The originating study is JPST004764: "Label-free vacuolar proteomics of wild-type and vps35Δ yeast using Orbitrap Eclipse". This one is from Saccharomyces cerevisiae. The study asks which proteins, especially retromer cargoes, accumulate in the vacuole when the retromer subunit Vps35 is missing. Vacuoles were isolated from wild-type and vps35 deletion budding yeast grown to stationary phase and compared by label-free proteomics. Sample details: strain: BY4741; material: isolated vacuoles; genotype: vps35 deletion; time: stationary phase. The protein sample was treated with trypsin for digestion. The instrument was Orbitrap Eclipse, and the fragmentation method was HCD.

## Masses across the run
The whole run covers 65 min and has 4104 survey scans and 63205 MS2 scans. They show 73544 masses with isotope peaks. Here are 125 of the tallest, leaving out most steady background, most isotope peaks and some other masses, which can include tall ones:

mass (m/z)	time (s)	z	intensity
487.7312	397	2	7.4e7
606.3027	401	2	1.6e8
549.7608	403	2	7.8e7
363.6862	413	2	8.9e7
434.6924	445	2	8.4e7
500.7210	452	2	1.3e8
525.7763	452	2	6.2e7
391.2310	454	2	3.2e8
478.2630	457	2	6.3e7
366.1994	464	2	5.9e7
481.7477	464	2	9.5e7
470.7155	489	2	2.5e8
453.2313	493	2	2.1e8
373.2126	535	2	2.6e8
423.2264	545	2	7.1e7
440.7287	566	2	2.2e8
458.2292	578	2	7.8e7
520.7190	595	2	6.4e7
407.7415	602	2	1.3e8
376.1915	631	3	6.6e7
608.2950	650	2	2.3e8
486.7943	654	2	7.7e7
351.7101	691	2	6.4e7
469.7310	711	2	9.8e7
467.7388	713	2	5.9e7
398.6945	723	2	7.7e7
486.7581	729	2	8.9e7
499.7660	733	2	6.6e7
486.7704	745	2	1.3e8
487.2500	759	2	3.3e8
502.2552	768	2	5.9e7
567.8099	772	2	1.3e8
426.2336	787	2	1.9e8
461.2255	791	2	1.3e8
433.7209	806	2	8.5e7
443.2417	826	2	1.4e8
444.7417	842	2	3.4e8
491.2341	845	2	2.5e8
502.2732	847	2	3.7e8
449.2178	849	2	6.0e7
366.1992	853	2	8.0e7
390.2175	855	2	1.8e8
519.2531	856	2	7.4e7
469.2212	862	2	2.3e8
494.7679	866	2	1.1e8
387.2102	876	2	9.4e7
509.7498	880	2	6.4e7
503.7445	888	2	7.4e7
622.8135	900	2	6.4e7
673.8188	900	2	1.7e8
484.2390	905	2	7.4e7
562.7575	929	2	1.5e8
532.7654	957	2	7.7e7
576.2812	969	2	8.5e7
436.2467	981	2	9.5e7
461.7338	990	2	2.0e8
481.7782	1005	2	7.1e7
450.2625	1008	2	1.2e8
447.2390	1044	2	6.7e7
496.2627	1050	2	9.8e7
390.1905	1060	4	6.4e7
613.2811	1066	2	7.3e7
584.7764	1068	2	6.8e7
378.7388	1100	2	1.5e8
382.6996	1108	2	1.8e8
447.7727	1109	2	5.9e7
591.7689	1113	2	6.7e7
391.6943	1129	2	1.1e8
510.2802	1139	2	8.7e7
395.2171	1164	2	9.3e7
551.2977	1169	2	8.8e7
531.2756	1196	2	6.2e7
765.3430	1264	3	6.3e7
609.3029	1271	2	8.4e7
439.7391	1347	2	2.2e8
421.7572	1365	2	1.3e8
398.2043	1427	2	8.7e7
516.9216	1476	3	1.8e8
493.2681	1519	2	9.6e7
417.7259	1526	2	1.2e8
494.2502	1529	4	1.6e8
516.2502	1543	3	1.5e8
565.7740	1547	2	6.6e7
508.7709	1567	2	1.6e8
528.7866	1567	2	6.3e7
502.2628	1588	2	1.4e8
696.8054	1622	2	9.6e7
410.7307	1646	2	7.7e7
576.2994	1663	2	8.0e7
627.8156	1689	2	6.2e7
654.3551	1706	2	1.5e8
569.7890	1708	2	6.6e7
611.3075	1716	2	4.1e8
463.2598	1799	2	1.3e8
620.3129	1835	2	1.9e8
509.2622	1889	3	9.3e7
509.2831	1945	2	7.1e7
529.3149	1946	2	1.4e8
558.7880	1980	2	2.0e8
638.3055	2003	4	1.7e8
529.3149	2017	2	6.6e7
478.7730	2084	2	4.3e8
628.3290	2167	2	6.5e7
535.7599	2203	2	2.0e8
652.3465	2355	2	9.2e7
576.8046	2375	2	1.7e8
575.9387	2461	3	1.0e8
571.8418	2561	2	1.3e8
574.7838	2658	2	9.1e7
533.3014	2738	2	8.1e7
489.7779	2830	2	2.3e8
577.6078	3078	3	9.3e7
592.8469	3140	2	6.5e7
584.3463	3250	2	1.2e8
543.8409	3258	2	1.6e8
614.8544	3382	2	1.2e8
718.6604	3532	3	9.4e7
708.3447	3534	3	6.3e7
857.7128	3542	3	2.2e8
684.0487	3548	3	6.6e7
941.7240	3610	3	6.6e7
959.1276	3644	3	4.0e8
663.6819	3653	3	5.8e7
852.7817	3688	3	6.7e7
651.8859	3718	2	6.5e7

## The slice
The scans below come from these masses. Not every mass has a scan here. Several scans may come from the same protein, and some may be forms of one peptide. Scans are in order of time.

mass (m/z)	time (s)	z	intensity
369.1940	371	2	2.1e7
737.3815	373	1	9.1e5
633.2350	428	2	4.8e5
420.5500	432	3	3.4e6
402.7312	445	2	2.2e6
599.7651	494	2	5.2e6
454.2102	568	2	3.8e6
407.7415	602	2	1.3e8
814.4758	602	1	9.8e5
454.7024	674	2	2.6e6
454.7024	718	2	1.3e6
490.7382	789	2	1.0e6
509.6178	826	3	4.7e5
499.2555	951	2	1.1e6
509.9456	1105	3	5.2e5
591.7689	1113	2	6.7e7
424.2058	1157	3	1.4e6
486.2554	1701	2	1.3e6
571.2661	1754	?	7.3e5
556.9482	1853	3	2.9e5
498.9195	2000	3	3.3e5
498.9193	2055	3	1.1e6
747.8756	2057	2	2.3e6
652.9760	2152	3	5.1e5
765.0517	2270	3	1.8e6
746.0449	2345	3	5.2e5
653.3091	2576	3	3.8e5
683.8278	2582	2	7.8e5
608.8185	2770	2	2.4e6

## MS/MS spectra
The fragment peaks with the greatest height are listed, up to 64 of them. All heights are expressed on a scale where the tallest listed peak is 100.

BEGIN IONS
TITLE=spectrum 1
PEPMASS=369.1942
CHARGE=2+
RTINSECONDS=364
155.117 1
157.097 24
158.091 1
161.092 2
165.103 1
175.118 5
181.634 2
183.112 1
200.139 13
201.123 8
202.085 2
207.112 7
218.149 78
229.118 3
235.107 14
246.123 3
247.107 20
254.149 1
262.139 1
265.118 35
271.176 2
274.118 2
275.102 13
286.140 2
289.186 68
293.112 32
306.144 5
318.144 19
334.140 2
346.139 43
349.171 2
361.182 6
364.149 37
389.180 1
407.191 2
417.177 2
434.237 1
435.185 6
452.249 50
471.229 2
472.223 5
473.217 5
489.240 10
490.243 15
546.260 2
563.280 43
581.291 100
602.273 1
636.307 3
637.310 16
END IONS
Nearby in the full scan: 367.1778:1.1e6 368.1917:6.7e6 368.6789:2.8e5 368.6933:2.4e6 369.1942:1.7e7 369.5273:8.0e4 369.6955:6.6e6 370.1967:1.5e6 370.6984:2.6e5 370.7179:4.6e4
Shortlist:
  GVEYAAK	0.95
Protein: Cerevisin (PRB1, P09232)
Assigned peaks: {"218.15": "y2", "289.19": "y3", "452.25": "y4", "581.29": "y5", "157.10": "b2", "286.14": "b3", "200.14": "y2-H2O", "201.12": "y2-NH3", "271.18": "y3-H2O", "434.24": "y4-H2O", "563.28": "y5-H2O", "207.11": "int. YA-CO", "229.12": "int. VE", "235.11": "int. YA", "265.12": "int. EY-CO", "275.10": "int. EY-H2O", "293.11": "int. EY", "306.14": "int. YAA", "346.14": "int. EYA-H2O", "364.15": "int. EYA", "435.19": "int. EYAA"}

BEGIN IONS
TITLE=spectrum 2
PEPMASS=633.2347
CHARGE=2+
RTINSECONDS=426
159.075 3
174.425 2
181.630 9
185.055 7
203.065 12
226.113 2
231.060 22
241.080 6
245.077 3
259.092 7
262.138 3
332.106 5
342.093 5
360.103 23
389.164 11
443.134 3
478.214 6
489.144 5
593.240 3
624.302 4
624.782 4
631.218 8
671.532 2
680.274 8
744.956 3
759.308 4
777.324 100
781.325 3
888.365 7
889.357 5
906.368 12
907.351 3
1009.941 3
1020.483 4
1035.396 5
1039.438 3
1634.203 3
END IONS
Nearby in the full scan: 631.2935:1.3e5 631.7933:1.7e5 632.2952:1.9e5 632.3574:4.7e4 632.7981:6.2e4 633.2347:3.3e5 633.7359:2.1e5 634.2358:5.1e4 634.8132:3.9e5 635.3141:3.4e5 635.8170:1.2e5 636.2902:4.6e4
Shortlist:
  DDEEPSDSEDK	0.99
Protein: Cerevisin (PRB1, P09232)
Assigned peaks: {"262.14": "y2", "478.21": "y4", "593.24": "y5", "680.27": "y6", "777.32": "y7", "389.16": "y7++", "906.37": "y8", "1035.40": "y9", "231.06": "b2", "360.10": "b3", "489.14": "b4", "759.31": "y7-H2O", "888.37": "y8-H2O", "342.09": "b3-H2O", "203.07": "a2", "332.11": "a3", "241.08": "int. EE-H2O", "245.08": "int. DE", "259.09": "int. EE", "631.22": "int. PSDSED"}

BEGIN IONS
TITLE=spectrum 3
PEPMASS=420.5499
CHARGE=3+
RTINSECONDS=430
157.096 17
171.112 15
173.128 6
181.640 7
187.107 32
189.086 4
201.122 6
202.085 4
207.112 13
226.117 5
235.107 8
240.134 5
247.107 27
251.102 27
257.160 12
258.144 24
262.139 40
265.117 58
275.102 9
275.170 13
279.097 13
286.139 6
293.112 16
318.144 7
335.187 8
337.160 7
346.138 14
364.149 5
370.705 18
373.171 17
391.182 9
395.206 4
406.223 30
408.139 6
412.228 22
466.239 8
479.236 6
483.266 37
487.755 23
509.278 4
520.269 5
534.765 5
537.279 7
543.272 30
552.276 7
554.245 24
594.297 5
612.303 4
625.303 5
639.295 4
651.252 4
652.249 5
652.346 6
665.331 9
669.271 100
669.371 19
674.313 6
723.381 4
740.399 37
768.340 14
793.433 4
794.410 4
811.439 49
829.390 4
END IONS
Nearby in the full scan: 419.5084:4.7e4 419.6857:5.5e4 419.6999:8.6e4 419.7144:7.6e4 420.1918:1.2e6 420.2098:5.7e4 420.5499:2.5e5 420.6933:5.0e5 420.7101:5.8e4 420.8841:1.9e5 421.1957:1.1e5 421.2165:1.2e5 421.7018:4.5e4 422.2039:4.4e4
Compared with scan 1, this peptide measures about 522.25 Da heavier. Recurring here: that scan's b2 and b3. Shifted by that mass: that scan's y2 to 740.40 (y6 here), y3 to 811.44 (y7 here).
Shortlist:
  GVEYAAK(+58.01)AHQK	0.75
  something unlisted	0.25
Protein: Cerevisin (PRB1, P09232), if the peptide is right
Assigned peaks: {"275.17": "y2", "412.23": "y3", "483.27": "y4", "669.37": "y5", "335.19": "y5++", "740.40": "y6", "370.71": "y6++", "811.44": "y7", "406.22": "y7++", "487.76": "y8++", "552.28": "y9++", "157.10": "b2", "286.14": "b3", "257.16": "y2-H2O", "395.21": "y3-NH3", "466.24": "y4-NH3", "652.35": "y5-NH3", "723.38": "y6-NH3", "794.41": "y7-NH3", "479.24": "y8-NH3++", "543.27": "y9-H2O++", "258.14": "a3", "337.16": "int. AHQ", "346.14": "int. EYA-H2O", "364.15": "int. EYA"}

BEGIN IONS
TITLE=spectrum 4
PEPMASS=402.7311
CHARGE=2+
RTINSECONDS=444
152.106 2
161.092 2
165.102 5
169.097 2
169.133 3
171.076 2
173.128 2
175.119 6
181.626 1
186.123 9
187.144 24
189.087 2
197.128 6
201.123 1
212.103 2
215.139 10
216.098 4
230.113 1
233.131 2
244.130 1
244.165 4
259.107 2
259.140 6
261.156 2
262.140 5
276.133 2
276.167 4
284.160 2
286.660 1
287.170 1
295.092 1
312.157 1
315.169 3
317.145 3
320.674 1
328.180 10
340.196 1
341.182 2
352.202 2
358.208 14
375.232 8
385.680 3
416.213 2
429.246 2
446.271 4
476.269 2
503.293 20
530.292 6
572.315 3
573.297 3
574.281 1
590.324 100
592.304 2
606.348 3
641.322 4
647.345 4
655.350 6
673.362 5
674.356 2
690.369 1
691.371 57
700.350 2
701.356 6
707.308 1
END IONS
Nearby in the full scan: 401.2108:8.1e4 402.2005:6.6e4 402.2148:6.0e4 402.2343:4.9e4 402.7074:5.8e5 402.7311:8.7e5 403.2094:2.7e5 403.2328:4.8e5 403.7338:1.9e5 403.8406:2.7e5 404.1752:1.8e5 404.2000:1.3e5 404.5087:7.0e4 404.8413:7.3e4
Shortlist:
  ITSGAVTR	0.99
Protein: RNA polymerase II degradation factor 1 (DEF1, P35732)
Assigned peaks: {"175.12": "y1", "276.17": "y2", "375.23": "y3", "446.27": "y4", "503.29": "y5", "590.32": "y6", "691.37": "y7", "215.14": "b2", "259.14": "y2-NH3", "358.21": "y3-NH3", "429.25": "y4-NH3", "572.32": "y6-H2O", "573.30": "y6-NH3", "286.66": "y6-H2O++", "673.36": "y7-H2O", "197.13": "b2-H2O", "284.16": "b3-H2O", "341.18": "b4-H2O", "187.14": "a2", "161.09": "int. TS-CO", "171.08": "int. TS-H2O", "173.13": "int. VT-CO", "189.09": "int. TS", "201.12": "int. VT", "216.10": "int. SGA", "317.15": "int. TSGA"}

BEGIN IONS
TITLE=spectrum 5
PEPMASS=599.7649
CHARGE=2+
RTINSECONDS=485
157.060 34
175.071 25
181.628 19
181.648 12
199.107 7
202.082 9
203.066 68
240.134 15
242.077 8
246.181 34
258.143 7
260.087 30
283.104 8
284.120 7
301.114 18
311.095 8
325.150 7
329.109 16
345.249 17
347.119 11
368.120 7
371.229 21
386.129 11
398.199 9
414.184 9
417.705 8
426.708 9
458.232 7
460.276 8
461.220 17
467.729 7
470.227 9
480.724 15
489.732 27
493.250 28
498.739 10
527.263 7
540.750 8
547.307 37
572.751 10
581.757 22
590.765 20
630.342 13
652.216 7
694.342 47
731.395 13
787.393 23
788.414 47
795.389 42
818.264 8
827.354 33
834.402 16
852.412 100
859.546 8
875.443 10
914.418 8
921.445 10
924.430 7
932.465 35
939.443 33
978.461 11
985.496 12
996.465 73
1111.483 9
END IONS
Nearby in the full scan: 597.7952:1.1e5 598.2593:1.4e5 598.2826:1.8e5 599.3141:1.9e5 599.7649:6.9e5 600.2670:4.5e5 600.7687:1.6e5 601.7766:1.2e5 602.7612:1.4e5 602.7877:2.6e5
Shortlist:
  SN(+0.98)GSGTM(+15.99)SDVVK	0.95
Protein: Cerevisin (PRB1, P09232)
Assigned peaks: {"246.18": "y2", "345.25": "y3", "460.28": "y4", "547.31": "y5", "694.34": "y6", "795.39": "y7", "398.20": "y7++", "852.41": "y8", "426.71": "y8++", "939.44": "y9", "470.23": "y9++", "996.47": "y10", "498.74": "y10++", "1111.48": "y11", "203.07": "b2", "260.09": "b3", "347.12": "b4", "630.34": "y6-CH4SO", "731.40": "y7-CH4SO", "788.41": "y8-CH4SO", "834.40": "y8-H2O", "417.71": "y8-H2O++", "875.44": "y9-CH4SO", "461.22": "y9-H2O++", "932.47": "y10-CH4SO", "978.46": "y10-H2O", "489.73": "y10-H2O++", "242.08": "b3-H2O", "329.11": "b4-H2O", "386.13": "b5-H2O", "175.07": "a2", "590.77": "p-H2O++", "202.08": "int. GSG"}

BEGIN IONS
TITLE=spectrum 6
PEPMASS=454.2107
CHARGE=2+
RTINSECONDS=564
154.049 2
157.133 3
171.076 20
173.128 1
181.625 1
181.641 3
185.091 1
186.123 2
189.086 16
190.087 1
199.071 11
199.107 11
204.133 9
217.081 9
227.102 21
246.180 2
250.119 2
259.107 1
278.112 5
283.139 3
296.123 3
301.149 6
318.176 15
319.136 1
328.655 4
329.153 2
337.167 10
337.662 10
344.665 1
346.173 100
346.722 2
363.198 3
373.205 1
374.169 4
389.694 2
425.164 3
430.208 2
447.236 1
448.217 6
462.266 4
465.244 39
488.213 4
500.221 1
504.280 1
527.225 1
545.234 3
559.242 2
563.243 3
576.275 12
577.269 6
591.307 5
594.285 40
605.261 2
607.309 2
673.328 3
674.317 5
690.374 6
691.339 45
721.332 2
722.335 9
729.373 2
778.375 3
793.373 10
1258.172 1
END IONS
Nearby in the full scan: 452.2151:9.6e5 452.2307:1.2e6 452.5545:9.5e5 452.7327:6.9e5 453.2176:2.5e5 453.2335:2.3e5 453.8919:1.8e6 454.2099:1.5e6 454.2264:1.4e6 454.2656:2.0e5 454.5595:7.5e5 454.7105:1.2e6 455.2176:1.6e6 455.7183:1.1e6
Shortlist:
  ESPEFNGK	0.99
Protein: Cerevisin (PRB1, P09232)
Assigned peaks: {"204.13": "y2", "318.18": "y3", "465.24": "y4", "594.29": "y5", "691.34": "y6", "346.17": "y6++", "778.38": "y7", "217.08": "b2", "186.12": "y2-H2O", "301.15": "y3-NH3", "447.24": "y4-H2O", "448.22": "y4-NH3", "576.28": "y5-H2O", "673.33": "y6-H2O", "674.32": "y6-NH3", "337.17": "y6-H2O++", "337.66": "y6-NH3++", "199.07": "b2-H2O", "296.12": "b3-H2O", "425.16": "b4-H2O", "189.09": "a2", "185.09": "int. SP", "199.11": "int. PE-CO", "227.10": "int. PE", "374.17": "int. PEF", "488.21": "int. PEFN", "545.23": "int. PEFNG"}

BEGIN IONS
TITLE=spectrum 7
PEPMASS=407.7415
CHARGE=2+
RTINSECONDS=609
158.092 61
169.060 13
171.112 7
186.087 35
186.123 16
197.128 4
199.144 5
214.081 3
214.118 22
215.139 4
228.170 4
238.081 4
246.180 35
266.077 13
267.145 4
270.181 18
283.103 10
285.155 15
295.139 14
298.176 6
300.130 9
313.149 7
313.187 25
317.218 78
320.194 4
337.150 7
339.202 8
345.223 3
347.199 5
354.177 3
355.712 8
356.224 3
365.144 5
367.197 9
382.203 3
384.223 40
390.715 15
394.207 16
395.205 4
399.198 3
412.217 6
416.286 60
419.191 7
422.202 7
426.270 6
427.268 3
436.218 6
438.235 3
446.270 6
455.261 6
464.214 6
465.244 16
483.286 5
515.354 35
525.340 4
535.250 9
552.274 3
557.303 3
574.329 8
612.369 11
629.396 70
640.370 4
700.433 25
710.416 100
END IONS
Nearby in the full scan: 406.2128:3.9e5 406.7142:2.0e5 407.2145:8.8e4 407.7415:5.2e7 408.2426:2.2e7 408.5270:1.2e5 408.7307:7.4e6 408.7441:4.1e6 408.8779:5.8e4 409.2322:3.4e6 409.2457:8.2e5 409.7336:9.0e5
Shortlist:
  NANVVAVK	0.99
Protein: Cerevisin (PRB1, P09232)
Assigned peaks: {"246.18": "y2", "317.22": "y3", "416.29": "y4", "515.35": "y5", "629.40": "y6", "700.43": "y7", "186.09": "b2", "300.13": "b3", "399.20": "b4", "228.17": "y2-H2O", "612.37": "y6-NH3", "169.06": "b2-NH3", "283.10": "b3-NH3", "552.27": "b6-NH3", "158.09": "a2", "171.11": "int. VA", "186.12": "int. NV-CO", "199.14": "int. VV", "214.12": "int. NV", "270.18": "int. VVA", "285.16": "int. ANV", "313.19": "int. NVV", "384.22": "int. ANVV"}

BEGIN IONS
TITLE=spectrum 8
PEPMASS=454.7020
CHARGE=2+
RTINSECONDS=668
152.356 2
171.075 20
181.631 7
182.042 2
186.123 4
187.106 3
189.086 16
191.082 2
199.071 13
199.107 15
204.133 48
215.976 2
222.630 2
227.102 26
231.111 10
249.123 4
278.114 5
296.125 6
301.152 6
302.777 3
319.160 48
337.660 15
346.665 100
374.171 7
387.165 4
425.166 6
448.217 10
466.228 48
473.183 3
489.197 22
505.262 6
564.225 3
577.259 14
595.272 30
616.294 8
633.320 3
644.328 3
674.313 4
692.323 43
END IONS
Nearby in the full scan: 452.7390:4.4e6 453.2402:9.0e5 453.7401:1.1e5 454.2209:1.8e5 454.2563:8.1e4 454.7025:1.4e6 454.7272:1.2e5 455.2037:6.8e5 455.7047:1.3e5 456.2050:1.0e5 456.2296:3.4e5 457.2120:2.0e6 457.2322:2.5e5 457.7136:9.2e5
Compared with scan 6, the neutral mass is about 0.98 Da heavier. The peaks in common include scan 6's y2. Moved by the same mass, divided by the ion's charge: scan 6's y3 to 319.16, y4 to 466.23, y5 to 595.27, y6 to 692.32, y6++ to 346.67.
Shortlist:
  ESPEFN(+0.98)GK	0.99
Protein: Cerevisin (PRB1, P09232)
Assigned peaks: {"204.13": "y2", "319.16": "y3", "466.23": "y4", "595.27": "y5", "692.32": "y6", "346.67": "y6++", "186.12": "y2-H2O", "187.11": "y2-NH3", "301.15": "y3-H2O", "448.22": "y4-H2O", "577.26": "y5-H2O", "674.31": "y6-H2O", "337.66": "y6-H2O++", "199.07": "b2-H2O", "296.13": "b3-H2O", "425.17": "b4-H2O", "189.09": "a2", "199.11": "int. PE-CO", "227.10": "int. PE", "374.17": "int. PEF", "489.20": "int. PEFN(+0.98)"}

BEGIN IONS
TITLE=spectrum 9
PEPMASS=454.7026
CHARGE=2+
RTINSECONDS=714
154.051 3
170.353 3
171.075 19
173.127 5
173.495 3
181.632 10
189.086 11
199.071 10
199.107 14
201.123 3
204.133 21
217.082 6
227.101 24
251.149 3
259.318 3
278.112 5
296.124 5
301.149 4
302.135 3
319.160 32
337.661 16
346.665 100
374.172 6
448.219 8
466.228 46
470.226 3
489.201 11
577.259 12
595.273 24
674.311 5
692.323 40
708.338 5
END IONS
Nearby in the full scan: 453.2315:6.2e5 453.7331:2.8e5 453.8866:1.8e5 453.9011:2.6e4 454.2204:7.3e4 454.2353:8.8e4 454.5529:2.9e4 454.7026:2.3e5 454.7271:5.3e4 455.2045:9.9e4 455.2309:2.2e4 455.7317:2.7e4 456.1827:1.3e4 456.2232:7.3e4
The same precursor as scan 8. Shared peaks include scan 8's y2, y3, y4, y5, y6 and y6++.
Shortlist:
  ESPEFN(+0.98)GK	0.99
Protein: Cerevisin (PRB1, P09232)
Assigned peaks: {"204.13": "y2", "319.16": "y3", "466.23": "y4", "595.27": "y5", "692.32": "y6", "346.67": "y6++", "217.08": "b2", "301.15": "y3-H2O", "302.14": "y3-NH3", "448.22": "y4-H2O", "577.26": "y5-H2O", "674.31": "y6-H2O", "337.66": "y6-H2O++", "199.07": "b2-H2O", "296.12": "b3-H2O", "189.09": "a2", "199.11": "int. PE-CO", "227.10": "int. PE", "374.17": "int. PEF"}

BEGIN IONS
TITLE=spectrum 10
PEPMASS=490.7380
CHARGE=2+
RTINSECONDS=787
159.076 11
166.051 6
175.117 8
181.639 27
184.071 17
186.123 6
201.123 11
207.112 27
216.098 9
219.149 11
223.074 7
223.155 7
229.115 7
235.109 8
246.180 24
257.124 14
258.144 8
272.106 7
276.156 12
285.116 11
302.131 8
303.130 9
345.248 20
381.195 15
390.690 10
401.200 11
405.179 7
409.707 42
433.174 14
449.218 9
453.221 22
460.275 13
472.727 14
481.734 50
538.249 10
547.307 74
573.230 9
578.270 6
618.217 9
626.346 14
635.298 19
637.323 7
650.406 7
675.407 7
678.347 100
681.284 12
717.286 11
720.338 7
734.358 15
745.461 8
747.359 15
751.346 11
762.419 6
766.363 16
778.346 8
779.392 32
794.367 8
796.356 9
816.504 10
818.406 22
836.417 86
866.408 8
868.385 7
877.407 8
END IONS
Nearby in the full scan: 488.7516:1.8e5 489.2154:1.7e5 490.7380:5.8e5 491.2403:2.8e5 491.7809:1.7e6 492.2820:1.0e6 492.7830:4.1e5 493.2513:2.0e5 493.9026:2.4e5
Against scan 5, this peptide measures about 218.05 Da lighter. Recurring here: that scan's y2, y3, y4 and y5.
Shortlist:
  GSGTMSDVVK	0.99
Protein: Cerevisin (PRB1, P09232)
Assigned peaks: {"246.18": "y2", "345.25": "y3", "460.28": "y4", "547.31": "y5", "678.35": "y6", "779.39": "y7", "836.42": "y8", "303.13": "b4", "381.20": "y7-H2O++", "818.41": "y8-H2O", "409.71": "y8-H2O++", "453.22": "y9-H2O++", "184.07": "b3-H2O", "285.12": "b4-H2O", "618.22": "b7-H2O", "717.29": "b8-H2O", "481.73": "p-H2O++", "159.08": "int. GT", "302.13": "int. SDV", "401.20": "int. SDVV", "433.17": "int. MSDV"}

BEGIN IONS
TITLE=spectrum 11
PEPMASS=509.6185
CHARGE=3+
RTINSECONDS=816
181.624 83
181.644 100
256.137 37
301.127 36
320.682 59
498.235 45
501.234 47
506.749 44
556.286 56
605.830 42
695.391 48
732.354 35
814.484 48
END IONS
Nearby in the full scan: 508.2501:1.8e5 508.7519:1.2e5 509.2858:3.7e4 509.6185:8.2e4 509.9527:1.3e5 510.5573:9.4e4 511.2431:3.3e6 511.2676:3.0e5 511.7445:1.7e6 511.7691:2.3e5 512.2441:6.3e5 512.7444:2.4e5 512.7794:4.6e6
Shortlist:
  HYGVAK(+57.02)NANVVAVK	0.35
  something unlisted	0.65
Protein: Cerevisin (PRB1, P09232), if the peptide is right
Assigned peaks: {"814.48": "y8", "695.39": "y13++", "301.13": "b2", "506.75": "b9++", "556.29": "b10++", "605.83": "b11++", "498.24": "b9-NH3++"}

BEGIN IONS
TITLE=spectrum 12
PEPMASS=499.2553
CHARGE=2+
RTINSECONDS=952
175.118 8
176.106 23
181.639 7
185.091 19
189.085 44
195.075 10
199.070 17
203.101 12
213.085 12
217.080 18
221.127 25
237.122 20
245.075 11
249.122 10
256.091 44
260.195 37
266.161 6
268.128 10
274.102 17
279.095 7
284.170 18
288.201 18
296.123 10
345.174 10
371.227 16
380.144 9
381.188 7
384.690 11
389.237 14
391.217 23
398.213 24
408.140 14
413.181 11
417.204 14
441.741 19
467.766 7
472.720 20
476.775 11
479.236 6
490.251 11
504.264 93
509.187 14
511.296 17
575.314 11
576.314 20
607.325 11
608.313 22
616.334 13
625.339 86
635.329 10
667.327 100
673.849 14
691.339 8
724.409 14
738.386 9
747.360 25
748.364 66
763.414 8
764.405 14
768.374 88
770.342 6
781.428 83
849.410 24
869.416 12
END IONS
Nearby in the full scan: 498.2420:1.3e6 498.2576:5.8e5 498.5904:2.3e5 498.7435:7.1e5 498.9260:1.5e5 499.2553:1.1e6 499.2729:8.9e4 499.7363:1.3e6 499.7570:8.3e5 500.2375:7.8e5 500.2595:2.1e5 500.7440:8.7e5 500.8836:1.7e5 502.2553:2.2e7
Shortlist:
  DTGVNINHK	0.99
Protein: Cerevisin (PRB1, P09232)
Assigned peaks: {"284.17": "y2", "398.21": "y3", "511.30": "y4", "625.34": "y5", "724.41": "y6", "781.43": "y7", "391.22": "y7++", "441.74": "y8++", "217.08": "b2", "274.10": "b3", "266.16": "y2-H2O", "381.19": "y3-NH3", "608.31": "y5-NH3", "764.41": "y7-NH3", "199.07": "b2-H2O", "256.09": "b3-H2O", "189.09": "a2", "490.25": "p-H2O++", "479.24": "int. NINH"}

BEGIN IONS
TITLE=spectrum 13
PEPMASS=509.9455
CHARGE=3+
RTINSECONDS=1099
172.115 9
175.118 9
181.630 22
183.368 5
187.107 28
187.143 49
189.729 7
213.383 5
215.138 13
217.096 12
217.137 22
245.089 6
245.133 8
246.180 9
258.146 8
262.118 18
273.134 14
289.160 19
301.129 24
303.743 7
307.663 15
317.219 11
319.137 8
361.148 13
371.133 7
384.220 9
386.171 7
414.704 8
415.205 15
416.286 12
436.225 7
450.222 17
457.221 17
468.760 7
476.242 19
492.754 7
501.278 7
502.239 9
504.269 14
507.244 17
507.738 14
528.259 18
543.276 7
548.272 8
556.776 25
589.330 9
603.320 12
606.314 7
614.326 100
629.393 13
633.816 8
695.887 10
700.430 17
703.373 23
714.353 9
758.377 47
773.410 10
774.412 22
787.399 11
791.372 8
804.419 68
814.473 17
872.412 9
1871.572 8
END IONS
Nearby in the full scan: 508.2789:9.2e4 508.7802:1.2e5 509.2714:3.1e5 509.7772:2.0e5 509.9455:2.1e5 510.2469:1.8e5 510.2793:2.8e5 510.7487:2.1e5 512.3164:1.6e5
Compared with scan 7, the neutral mass is about 713.35 Da heavier. Recurring here: scan 7's y2, y3, y4, y6 and y7.
Shortlist:
  HYGVAK(+58.01)NANVVAVK	0.75
  something unlisted	0.25
Protein: Cerevisin (PRB1, P09232), if the peptide is right
Assigned peaks: {"246.18": "y2", "317.22": "y3", "416.29": "y4", "629.39": "y6", "700.43": "y7", "814.47": "y8", "695.89": "y13++", "301.13": "b2", "457.22": "b4", "528.26": "b5", "714.35": "b6", "414.70": "b7++", "450.22": "b8++", "507.24": "b9++", "556.78": "b10++", "606.31": "b11++", "548.27": "b10-NH3++", "273.13": "a2", "504.27": "p-NH3+++"}

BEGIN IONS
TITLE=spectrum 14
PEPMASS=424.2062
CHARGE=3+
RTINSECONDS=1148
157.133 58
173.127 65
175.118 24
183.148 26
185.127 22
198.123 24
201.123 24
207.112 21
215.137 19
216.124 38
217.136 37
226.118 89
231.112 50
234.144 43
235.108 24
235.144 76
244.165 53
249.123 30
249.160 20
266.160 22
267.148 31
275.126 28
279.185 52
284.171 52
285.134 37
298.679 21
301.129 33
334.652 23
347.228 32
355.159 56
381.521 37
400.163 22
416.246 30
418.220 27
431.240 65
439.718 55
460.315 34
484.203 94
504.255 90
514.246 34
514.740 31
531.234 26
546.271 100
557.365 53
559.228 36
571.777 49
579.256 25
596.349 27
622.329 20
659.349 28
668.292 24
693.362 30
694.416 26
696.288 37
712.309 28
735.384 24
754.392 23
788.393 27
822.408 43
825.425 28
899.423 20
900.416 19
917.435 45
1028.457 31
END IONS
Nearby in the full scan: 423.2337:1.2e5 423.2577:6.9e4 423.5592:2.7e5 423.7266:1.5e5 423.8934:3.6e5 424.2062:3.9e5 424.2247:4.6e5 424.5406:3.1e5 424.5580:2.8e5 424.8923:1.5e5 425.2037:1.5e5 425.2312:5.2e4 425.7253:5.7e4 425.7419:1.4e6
Shortlist:
  GAPQEEIDFHK	0.99
Protein: Cerevisin (PRB1, P09232)
Assigned peaks: {"284.17": "y2", "431.24": "y3", "216.12": "y3++", "546.27": "y4", "659.35": "y5", "788.39": "y6", "917.44": "y7", "571.78": "y9++", "381.52": "y9+++", "226.12": "b3", "266.16": "y2-H2O", "267.15": "y2-NH3", "899.42": "y7-H2O", "900.42": "y7-NH3", "514.25": "y8-H2O++", "514.74": "y8-NH3++", "198.12": "a3", "355.16": "int. PQE", "400.16": "int. DFH", "484.20": "int. PQEE", "712.31": "int. PQEEID"}

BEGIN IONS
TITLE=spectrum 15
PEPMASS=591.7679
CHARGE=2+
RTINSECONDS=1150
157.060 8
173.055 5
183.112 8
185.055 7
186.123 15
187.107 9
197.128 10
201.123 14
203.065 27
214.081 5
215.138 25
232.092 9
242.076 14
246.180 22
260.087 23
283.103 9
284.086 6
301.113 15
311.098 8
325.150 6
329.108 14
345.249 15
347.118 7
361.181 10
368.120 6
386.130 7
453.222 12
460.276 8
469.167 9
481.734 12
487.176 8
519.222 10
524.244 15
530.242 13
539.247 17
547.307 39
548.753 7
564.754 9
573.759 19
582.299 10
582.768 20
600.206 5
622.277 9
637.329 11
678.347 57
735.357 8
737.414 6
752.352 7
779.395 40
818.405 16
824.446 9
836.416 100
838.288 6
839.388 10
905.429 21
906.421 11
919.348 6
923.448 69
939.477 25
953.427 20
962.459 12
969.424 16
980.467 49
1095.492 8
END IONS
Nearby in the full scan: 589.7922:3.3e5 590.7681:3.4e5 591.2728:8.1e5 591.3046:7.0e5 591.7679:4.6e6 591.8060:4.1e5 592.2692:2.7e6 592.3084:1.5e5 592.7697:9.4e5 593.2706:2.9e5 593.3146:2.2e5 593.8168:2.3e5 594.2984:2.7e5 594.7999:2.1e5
Compared with scan 5, the neutral mass is about 15.99 Da lighter. The peaks in common include scan 5's b2, b3, b4, y2, y3, y4 and y5. Shifted by that mass: that scan's y6 to 678.35, y7 to 779.40, y8 to 836.42, y9 to 923.45, y10 to 980.47.
Shortlist:
  SN(+0.98)GSGTMSDVVK	0.95
Protein: Cerevisin (PRB1, P09232)
Assigned peaks: {"246.18": "y2", "345.25": "y3", "460.28": "y4", "547.31": "y5", "678.35": "y6", "779.40": "y7", "836.42": "y8", "923.45": "y9", "980.47": "y10", "1095.49": "y11", "203.07": "b2", "260.09": "b3", "347.12": "b4", "838.29": "b9", "818.41": "y8-H2O", "905.43": "y9-H2O", "906.42": "y9-NH3", "453.22": "y9-H2O++", "962.46": "y10-H2O", "481.73": "y10-H2O++", "539.25": "y11-H2O++", "185.06": "b2-H2O", "242.08": "b3-H2O", "329.11": "b4-H2O", "386.13": "b5-H2O", "487.18": "b6-H2O", "919.35": "b10-H2O", "232.09": "a3", "173.06": "int. N(+0.98)G"}

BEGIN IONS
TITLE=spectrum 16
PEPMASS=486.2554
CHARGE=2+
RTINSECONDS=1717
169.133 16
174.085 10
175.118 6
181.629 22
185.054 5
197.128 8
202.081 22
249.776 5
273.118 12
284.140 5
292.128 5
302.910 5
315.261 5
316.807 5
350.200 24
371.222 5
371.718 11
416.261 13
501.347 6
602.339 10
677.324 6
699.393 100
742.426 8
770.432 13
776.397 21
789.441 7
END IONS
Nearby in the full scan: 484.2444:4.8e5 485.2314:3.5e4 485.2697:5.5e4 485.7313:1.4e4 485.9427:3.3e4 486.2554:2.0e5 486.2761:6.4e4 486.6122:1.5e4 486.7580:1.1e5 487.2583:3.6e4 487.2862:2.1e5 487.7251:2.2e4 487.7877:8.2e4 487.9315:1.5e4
Shortlist:
  NSAPWGLAR	0.99
Protein: Cerevisin (PRB1, P09232)
Assigned peaks: {"175.12": "y1", "416.26": "y4", "602.34": "y5", "699.39": "y6", "350.20": "y6++", "770.43": "y7", "202.08": "b2", "273.12": "b3", "185.05": "b2-NH3", "174.09": "a2", "284.14": "int. PW"}

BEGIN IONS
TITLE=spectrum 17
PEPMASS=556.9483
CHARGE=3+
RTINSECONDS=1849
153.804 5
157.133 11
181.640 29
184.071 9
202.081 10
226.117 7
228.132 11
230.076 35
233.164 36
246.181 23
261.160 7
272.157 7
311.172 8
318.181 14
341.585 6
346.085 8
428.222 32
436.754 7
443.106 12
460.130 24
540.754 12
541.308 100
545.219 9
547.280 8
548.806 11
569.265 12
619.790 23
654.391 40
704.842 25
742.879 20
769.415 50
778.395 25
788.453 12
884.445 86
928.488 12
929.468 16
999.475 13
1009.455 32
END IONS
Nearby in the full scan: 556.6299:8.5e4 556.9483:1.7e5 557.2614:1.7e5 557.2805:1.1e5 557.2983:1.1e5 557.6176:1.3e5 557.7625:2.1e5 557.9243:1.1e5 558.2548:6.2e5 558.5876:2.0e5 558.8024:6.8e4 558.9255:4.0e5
Shortlist:
  LFGLTGPQGNHGEDVK	0.90
Protein: Uncharacterized protein YMR196W (YMR196W, Q04336)
Assigned peaks: {"246.18": "y2", "540.75": "y10++", "569.27": "y11++", "619.79": "y12++", "704.84": "y14++", "261.16": "b2", "318.18": "b3", "233.16": "a2"}

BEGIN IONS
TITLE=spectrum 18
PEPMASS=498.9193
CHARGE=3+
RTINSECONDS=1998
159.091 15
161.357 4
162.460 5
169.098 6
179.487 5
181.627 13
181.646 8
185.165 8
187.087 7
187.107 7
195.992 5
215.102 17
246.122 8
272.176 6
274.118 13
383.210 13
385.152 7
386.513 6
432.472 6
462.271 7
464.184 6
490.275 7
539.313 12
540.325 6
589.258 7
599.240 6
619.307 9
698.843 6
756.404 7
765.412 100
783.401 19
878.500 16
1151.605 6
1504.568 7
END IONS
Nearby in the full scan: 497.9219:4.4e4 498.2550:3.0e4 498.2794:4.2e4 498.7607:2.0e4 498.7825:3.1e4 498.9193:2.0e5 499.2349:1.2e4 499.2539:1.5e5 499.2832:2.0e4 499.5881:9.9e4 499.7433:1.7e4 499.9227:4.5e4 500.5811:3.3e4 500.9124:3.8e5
Shortlist:
  VDESWLPETYKK	0.90
Protein: Increased recombination centers protein 22 (IRC22, P40006)
Assigned peaks: {"539.31": "y4", "765.41": "y6", "383.21": "y6++", "878.50": "y7", "1151.61": "y9", "215.10": "b2", "599.24": "b5-H2O", "187.11": "a2", "246.12": "int. SW-CO", "274.12": "int. SW", "619.31": "int. PETYK", "159.09": "imm. W"}

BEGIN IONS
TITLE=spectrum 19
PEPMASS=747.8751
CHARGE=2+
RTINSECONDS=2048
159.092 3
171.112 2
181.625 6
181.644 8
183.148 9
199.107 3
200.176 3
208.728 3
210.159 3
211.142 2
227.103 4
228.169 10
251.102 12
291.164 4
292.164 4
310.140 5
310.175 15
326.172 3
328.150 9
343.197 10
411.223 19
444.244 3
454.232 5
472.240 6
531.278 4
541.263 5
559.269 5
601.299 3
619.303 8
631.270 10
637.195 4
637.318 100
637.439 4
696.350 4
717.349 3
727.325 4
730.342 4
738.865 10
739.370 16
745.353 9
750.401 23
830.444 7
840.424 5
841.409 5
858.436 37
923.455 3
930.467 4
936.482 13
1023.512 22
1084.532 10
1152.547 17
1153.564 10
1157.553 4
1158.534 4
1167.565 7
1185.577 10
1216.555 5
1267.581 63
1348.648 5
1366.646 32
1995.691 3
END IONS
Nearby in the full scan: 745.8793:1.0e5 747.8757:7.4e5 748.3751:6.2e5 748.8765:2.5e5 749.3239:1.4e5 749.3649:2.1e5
Shortlist:
  KVDESWLPETYK	0.99
Protein: Increased recombination centers protein 22 (IRC22, P40006)
Assigned peaks: {"310.18": "y2", "411.22": "y3", "637.32": "y5", "750.40": "y6", "936.48": "y7", "1023.51": "y8", "1152.55": "y9", "1267.58": "y10", "1366.65": "y11", "228.17": "b2", "343.20": "b3", "472.24": "b4", "559.27": "b5", "745.35": "b6", "858.44": "b7", "1084.53": "b9", "1185.58": "b10", "1348.65": "b11", "292.16": "y2-H2O", "619.30": "y5-H2O", "210.16": "b2-H2O", "211.14": "b2-NH3", "326.17": "b3-NH3", "454.23": "b4-H2O", "541.26": "b5-H2O", "840.42": "b7-H2O", "841.41": "b7-NH3", "1167.57": "b10-H2O", "200.18": "a2", "444.24": "a4", "531.28": "a5", "830.44": "a7", "738.87": "p-H2O++", "739.37": "p-NH3++", "199.11": "int. PE-CO", "227.10": "int. PE", "310.14": "int. PET-H2O", "328.15": "int. PET", "159.09": "imm. W"}

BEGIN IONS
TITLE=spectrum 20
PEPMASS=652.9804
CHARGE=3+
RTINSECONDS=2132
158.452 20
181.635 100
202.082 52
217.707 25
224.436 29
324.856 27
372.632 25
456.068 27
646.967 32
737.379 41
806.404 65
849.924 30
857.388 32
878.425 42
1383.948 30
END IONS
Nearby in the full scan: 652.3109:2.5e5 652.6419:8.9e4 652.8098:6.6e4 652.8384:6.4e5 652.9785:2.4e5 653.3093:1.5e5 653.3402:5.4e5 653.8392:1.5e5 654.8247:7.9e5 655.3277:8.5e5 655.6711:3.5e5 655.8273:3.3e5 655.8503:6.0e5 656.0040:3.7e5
Shortlist:
  SNGSGTMSDVVK(+57.02)GVEYAAK	0.35
  something unlisted	0.65
Protein: Cerevisin (PRB1, P09232), if the peptide is right
Assigned peaks: {"737.38": "y7", "806.40": "y15++", "849.92": "y16++", "878.43": "y17++", "202.08": "b2", "646.97": "p-H2O+++"}

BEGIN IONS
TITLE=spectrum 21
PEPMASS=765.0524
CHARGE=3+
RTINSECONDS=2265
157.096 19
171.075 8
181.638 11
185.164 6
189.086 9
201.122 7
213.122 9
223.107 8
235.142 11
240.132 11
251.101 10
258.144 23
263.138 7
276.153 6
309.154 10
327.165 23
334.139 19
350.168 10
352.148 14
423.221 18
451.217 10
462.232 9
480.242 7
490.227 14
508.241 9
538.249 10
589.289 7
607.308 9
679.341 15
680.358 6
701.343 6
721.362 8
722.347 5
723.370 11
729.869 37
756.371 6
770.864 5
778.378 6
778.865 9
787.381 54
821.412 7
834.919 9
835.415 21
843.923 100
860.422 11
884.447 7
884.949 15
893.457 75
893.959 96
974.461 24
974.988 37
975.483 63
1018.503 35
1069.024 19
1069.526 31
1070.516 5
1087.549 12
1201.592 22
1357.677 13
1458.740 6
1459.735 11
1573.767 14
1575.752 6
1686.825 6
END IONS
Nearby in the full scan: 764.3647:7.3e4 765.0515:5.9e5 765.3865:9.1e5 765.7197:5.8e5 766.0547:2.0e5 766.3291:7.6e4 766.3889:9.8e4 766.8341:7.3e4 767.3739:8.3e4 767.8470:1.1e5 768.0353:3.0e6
Shortlist:
  GVTSYVIDTGVNINHK(+57.02)DFEK	0.90
Protein: Cerevisin (PRB1, P09232)
Assigned peaks: {"276.15": "y2", "423.22": "y3", "538.25": "y4", "723.37": "y5", "860.42": "y6", "974.46": "y7", "1087.55": "y8", "1201.59": "y9", "1357.68": "y11", "679.34": "y11++", "1458.74": "y12", "729.87": "y12++", "1573.77": "y13", "787.38": "y13++", "1686.83": "y14", "843.92": "y14++", "893.46": "y15++", "974.99": "y16++", "1018.50": "y17++", "1069.02": "y18++", "157.10": "b2", "258.14": "b3", "508.24": "b5", "607.31": "b6", "835.42": "b8", "1069.53": "y8-H2O", "1070.52": "y8-NH3", "721.36": "y12-NH3++", "778.38": "y13-H2O++", "778.87": "y13-NH3++", "834.92": "y14-H2O++", "884.45": "y15-H2O++", "884.95": "y15-NH3++", "240.13": "b3-H2O", "327.17": "b4-H2O", "490.23": "b5-H2O", "589.29": "b6-H2O", "975.48": "b10-H2O", "480.24": "a5", "171.08": "int. TS-H2O", "189.09": "int. TS", "201.12": "int. VT", "223.11": "int. SY-CO", "235.14": "int. YV-CO", "251.10": "int. SY", "263.14": "int. YV", "334.14": "int. TSY-H2O", "350.17": "int. SYV", "352.15": "int. TSY", "451.22": "int. VTSY", "893.96": "y15++ M+1", "1459.74": "y12 M+1"}

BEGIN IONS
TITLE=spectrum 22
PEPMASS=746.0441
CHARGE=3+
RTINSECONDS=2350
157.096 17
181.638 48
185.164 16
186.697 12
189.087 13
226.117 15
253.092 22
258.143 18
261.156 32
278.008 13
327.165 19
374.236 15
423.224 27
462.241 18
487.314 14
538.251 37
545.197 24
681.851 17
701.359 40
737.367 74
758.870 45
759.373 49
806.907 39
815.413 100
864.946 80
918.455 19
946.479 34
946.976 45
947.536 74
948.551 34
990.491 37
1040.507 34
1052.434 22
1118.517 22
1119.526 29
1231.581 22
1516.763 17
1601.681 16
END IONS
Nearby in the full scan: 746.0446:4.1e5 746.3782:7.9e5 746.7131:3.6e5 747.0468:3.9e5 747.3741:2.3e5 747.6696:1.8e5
Relative to scan 21, this peptide measures about 57.02 Da lighter. Recurring here: that scan's b2, b3, y3 and y4. Moved by the same mass, divided by the ion's charge: scan 21's y12++ to 701.36, y13++ to 758.87, y14++ to 815.41, y15++ to 864.95, y16++ to 946.48.
Shortlist:
  GVTSYVIDTGVNINHKDFEK	0.90
Protein: Cerevisin (PRB1, P09232)
Assigned peaks: {"423.22": "y3", "538.25": "y4", "701.36": "y12++", "758.87": "y13++", "815.41": "y14++", "864.95": "y15++", "946.48": "y16++", "1040.51": "y18++", "157.10": "b2", "258.14": "b3", "806.91": "y14-NH3++", "327.17": "b4-H2O", "918.46": "b9-H2O", "189.09": "int. TS", "759.37": "y13++ M+1", "946.98": "y16++ M+1"}

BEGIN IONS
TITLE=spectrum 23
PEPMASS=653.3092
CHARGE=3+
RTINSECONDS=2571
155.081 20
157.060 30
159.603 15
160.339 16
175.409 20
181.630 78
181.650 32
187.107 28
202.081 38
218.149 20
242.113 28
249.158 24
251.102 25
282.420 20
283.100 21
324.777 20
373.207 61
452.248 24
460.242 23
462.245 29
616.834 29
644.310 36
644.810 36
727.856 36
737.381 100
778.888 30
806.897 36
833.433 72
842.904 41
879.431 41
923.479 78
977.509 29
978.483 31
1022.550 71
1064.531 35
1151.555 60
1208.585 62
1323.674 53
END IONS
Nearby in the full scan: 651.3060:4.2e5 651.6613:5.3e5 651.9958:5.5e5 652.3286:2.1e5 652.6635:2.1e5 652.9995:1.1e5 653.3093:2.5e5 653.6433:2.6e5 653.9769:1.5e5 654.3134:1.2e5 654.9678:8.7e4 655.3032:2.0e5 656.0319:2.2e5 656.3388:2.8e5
Shortlist:
  SNGSGTMSDVVK(+58.01)GVEYAAK	0.75
  something unlisted	0.25
Protein: Cerevisin (PRB1, P09232), if the peptide is right
Assigned peaks: {"218.15": "y2", "452.25": "y4", "737.38": "y7", "923.48": "y8", "462.25": "y8++", "1022.55": "y9", "1323.67": "y12", "727.86": "y13++", "806.90": "y15++", "202.08": "b2"}

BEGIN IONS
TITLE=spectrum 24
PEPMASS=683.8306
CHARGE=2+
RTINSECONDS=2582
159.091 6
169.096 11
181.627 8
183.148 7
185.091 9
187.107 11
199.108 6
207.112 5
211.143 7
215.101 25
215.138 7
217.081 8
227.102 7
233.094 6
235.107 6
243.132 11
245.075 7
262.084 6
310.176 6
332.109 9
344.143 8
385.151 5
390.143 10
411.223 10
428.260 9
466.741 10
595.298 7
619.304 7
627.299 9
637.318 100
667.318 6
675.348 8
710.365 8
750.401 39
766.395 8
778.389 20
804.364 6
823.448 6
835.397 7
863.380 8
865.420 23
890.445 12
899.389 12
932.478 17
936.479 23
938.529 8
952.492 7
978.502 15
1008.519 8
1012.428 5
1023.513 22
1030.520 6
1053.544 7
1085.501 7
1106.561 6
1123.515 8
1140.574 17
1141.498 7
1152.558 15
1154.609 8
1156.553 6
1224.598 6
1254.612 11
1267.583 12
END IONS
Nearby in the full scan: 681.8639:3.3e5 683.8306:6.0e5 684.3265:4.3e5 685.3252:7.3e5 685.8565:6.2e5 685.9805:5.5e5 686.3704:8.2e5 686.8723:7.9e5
Compared with scan 19, the neutral mass is about 128.09 Da lighter. Recurring here: scan 19's y2, y3, y5, y6, y7, y8, y9 and y10. Shifted by that mass: scan 19's b3 to 215.10 (b2 here), b4 to 344.14 (b3 here).
Shortlist:
  VDESWLPETYK	0.99
Protein: Increased recombination centers protein 22 (IRC22, P40006)
Assigned peaks: {"310.18": "y2", "411.22": "y3", "637.32": "y5", "750.40": "y6", "936.48": "y7", "1023.51": "y8", "1152.56": "y9", "1267.58": "y10", "215.10": "b2", "344.14": "b3", "619.30": "y5-H2O", "187.11": "a2", "332.11": "int. DES", "159.09": "imm. W"}

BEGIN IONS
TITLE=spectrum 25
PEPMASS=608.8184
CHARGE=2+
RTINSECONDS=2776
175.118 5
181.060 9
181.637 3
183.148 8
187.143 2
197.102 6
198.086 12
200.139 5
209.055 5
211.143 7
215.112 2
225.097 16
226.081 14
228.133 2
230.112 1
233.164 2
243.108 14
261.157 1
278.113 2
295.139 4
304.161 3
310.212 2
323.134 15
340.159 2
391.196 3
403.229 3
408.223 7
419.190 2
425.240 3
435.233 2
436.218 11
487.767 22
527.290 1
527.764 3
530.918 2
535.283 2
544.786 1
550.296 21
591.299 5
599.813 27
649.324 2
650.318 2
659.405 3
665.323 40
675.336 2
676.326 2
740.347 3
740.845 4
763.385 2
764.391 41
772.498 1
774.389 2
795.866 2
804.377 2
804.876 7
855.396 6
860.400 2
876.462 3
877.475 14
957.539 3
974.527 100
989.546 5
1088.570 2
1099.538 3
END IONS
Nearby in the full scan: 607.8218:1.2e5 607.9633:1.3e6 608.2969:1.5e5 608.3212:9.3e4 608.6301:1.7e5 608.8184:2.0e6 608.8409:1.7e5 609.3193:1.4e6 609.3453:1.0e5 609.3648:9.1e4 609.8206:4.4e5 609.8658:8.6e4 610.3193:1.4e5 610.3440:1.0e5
Shortlist:
  QNPLVDFVER	0.99
Protein: Cerevisin (PRB1, P09232)
Assigned peaks: {"175.12": "y1", "304.16": "y2", "403.23": "y3", "550.30": "y4", "665.32": "y5", "764.39": "y6", "877.48": "y7", "974.53": "y8", "487.77": "y8++", "1088.57": "y9", "544.79": "y9++", "243.11": "b2", "340.16": "b3", "225.10": "b2-H2O", "226.08": "b2-NH3", "323.13": "b3-NH3", "435.23": "b4-H2O", "436.22": "b4-NH3", "535.28": "b5-NH3", "649.32": "b6-H2O", "650.32": "b6-NH3", "215.11": "a2", "599.81": "p-H2O++", "183.15": "int. PL-CO", "211.14": "int. PL", "310.21": "int. PLV", "425.24": "int. PLVD"}

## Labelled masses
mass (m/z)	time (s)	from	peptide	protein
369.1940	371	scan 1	GVEYAAK	PRB1
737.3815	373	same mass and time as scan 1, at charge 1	GVEYAAK	PRB1
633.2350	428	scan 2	DDEEPSDSEDK	PRB1
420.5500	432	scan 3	GVEYAAK(+58.01)AHQK (uncertain)	PRB1, if the peptide is right
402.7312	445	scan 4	ITSGAVTR	DEF1
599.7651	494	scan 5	SN(+0.98)GSGTM(+15.99)SDVVK	PRB1
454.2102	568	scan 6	ESPEFNGK	PRB1
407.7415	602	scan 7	NANVVAVK	PRB1
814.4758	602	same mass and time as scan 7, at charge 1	NANVVAVK	PRB1
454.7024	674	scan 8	ESPEFN(+0.98)GK	PRB1
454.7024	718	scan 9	ESPEFN(+0.98)GK	PRB1
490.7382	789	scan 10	GSGTMSDVVK	PRB1
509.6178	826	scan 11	HYGVAK(+57.02)NANVVAVK (only a guess)	PRB1, if the peptide is right
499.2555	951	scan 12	DTGVNINHK	PRB1
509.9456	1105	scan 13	HYGVAK(+58.01)NANVVAVK (uncertain)	PRB1, if the peptide is right
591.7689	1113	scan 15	SN(+0.98)GSGTMSDVVK	PRB1
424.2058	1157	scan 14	GAPQEEIDFHK	PRB1
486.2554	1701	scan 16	NSAPWGLAR	PRB1
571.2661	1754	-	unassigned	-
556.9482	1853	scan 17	LFGLTGPQGNHGEDVK	YMR196W
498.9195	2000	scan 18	VDESWLPETYKK	IRC22
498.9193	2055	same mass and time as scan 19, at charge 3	KVDESWLPETYK	IRC22
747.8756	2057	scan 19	KVDESWLPETYK	IRC22
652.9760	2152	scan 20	SNGSGTMSDVVK(+57.02)GVEYAAK (only a guess)	PRB1, if the peptide is right
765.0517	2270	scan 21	GVTSYVIDTGVNINHK(+57.02)DFEK	PRB1
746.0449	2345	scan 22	GVTSYVIDTGVNINHKDFEK	PRB1
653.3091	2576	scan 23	SNGSGTMSDVVK(+58.01)GVEYAAK (uncertain)	PRB1, if the peptide is right
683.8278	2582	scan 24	VDESWLPETYK	IRC22
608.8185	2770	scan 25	QNPLVDFVER	PRB1

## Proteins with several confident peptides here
- Scans 1, 2, 5, 6, 7, 8, 9, 10, 12, 14, 15, 16, 21, 22 and 25: 11 peptides of Cerevisin (PRB1, P09232). These scans cover residues 53-63, 79-86, 190-200, 264-273, 286-294, 318-337, 375-382 and 386-404 of its 635 residues. Scans 3, 11, 13, 20 and 23 may belong here too.
- Scans 18, 19 and 24: 3 peptides of Increased recombination centers protein 22 (IRC22, P40006). These scans cover residues 213-225 of its 225 residues.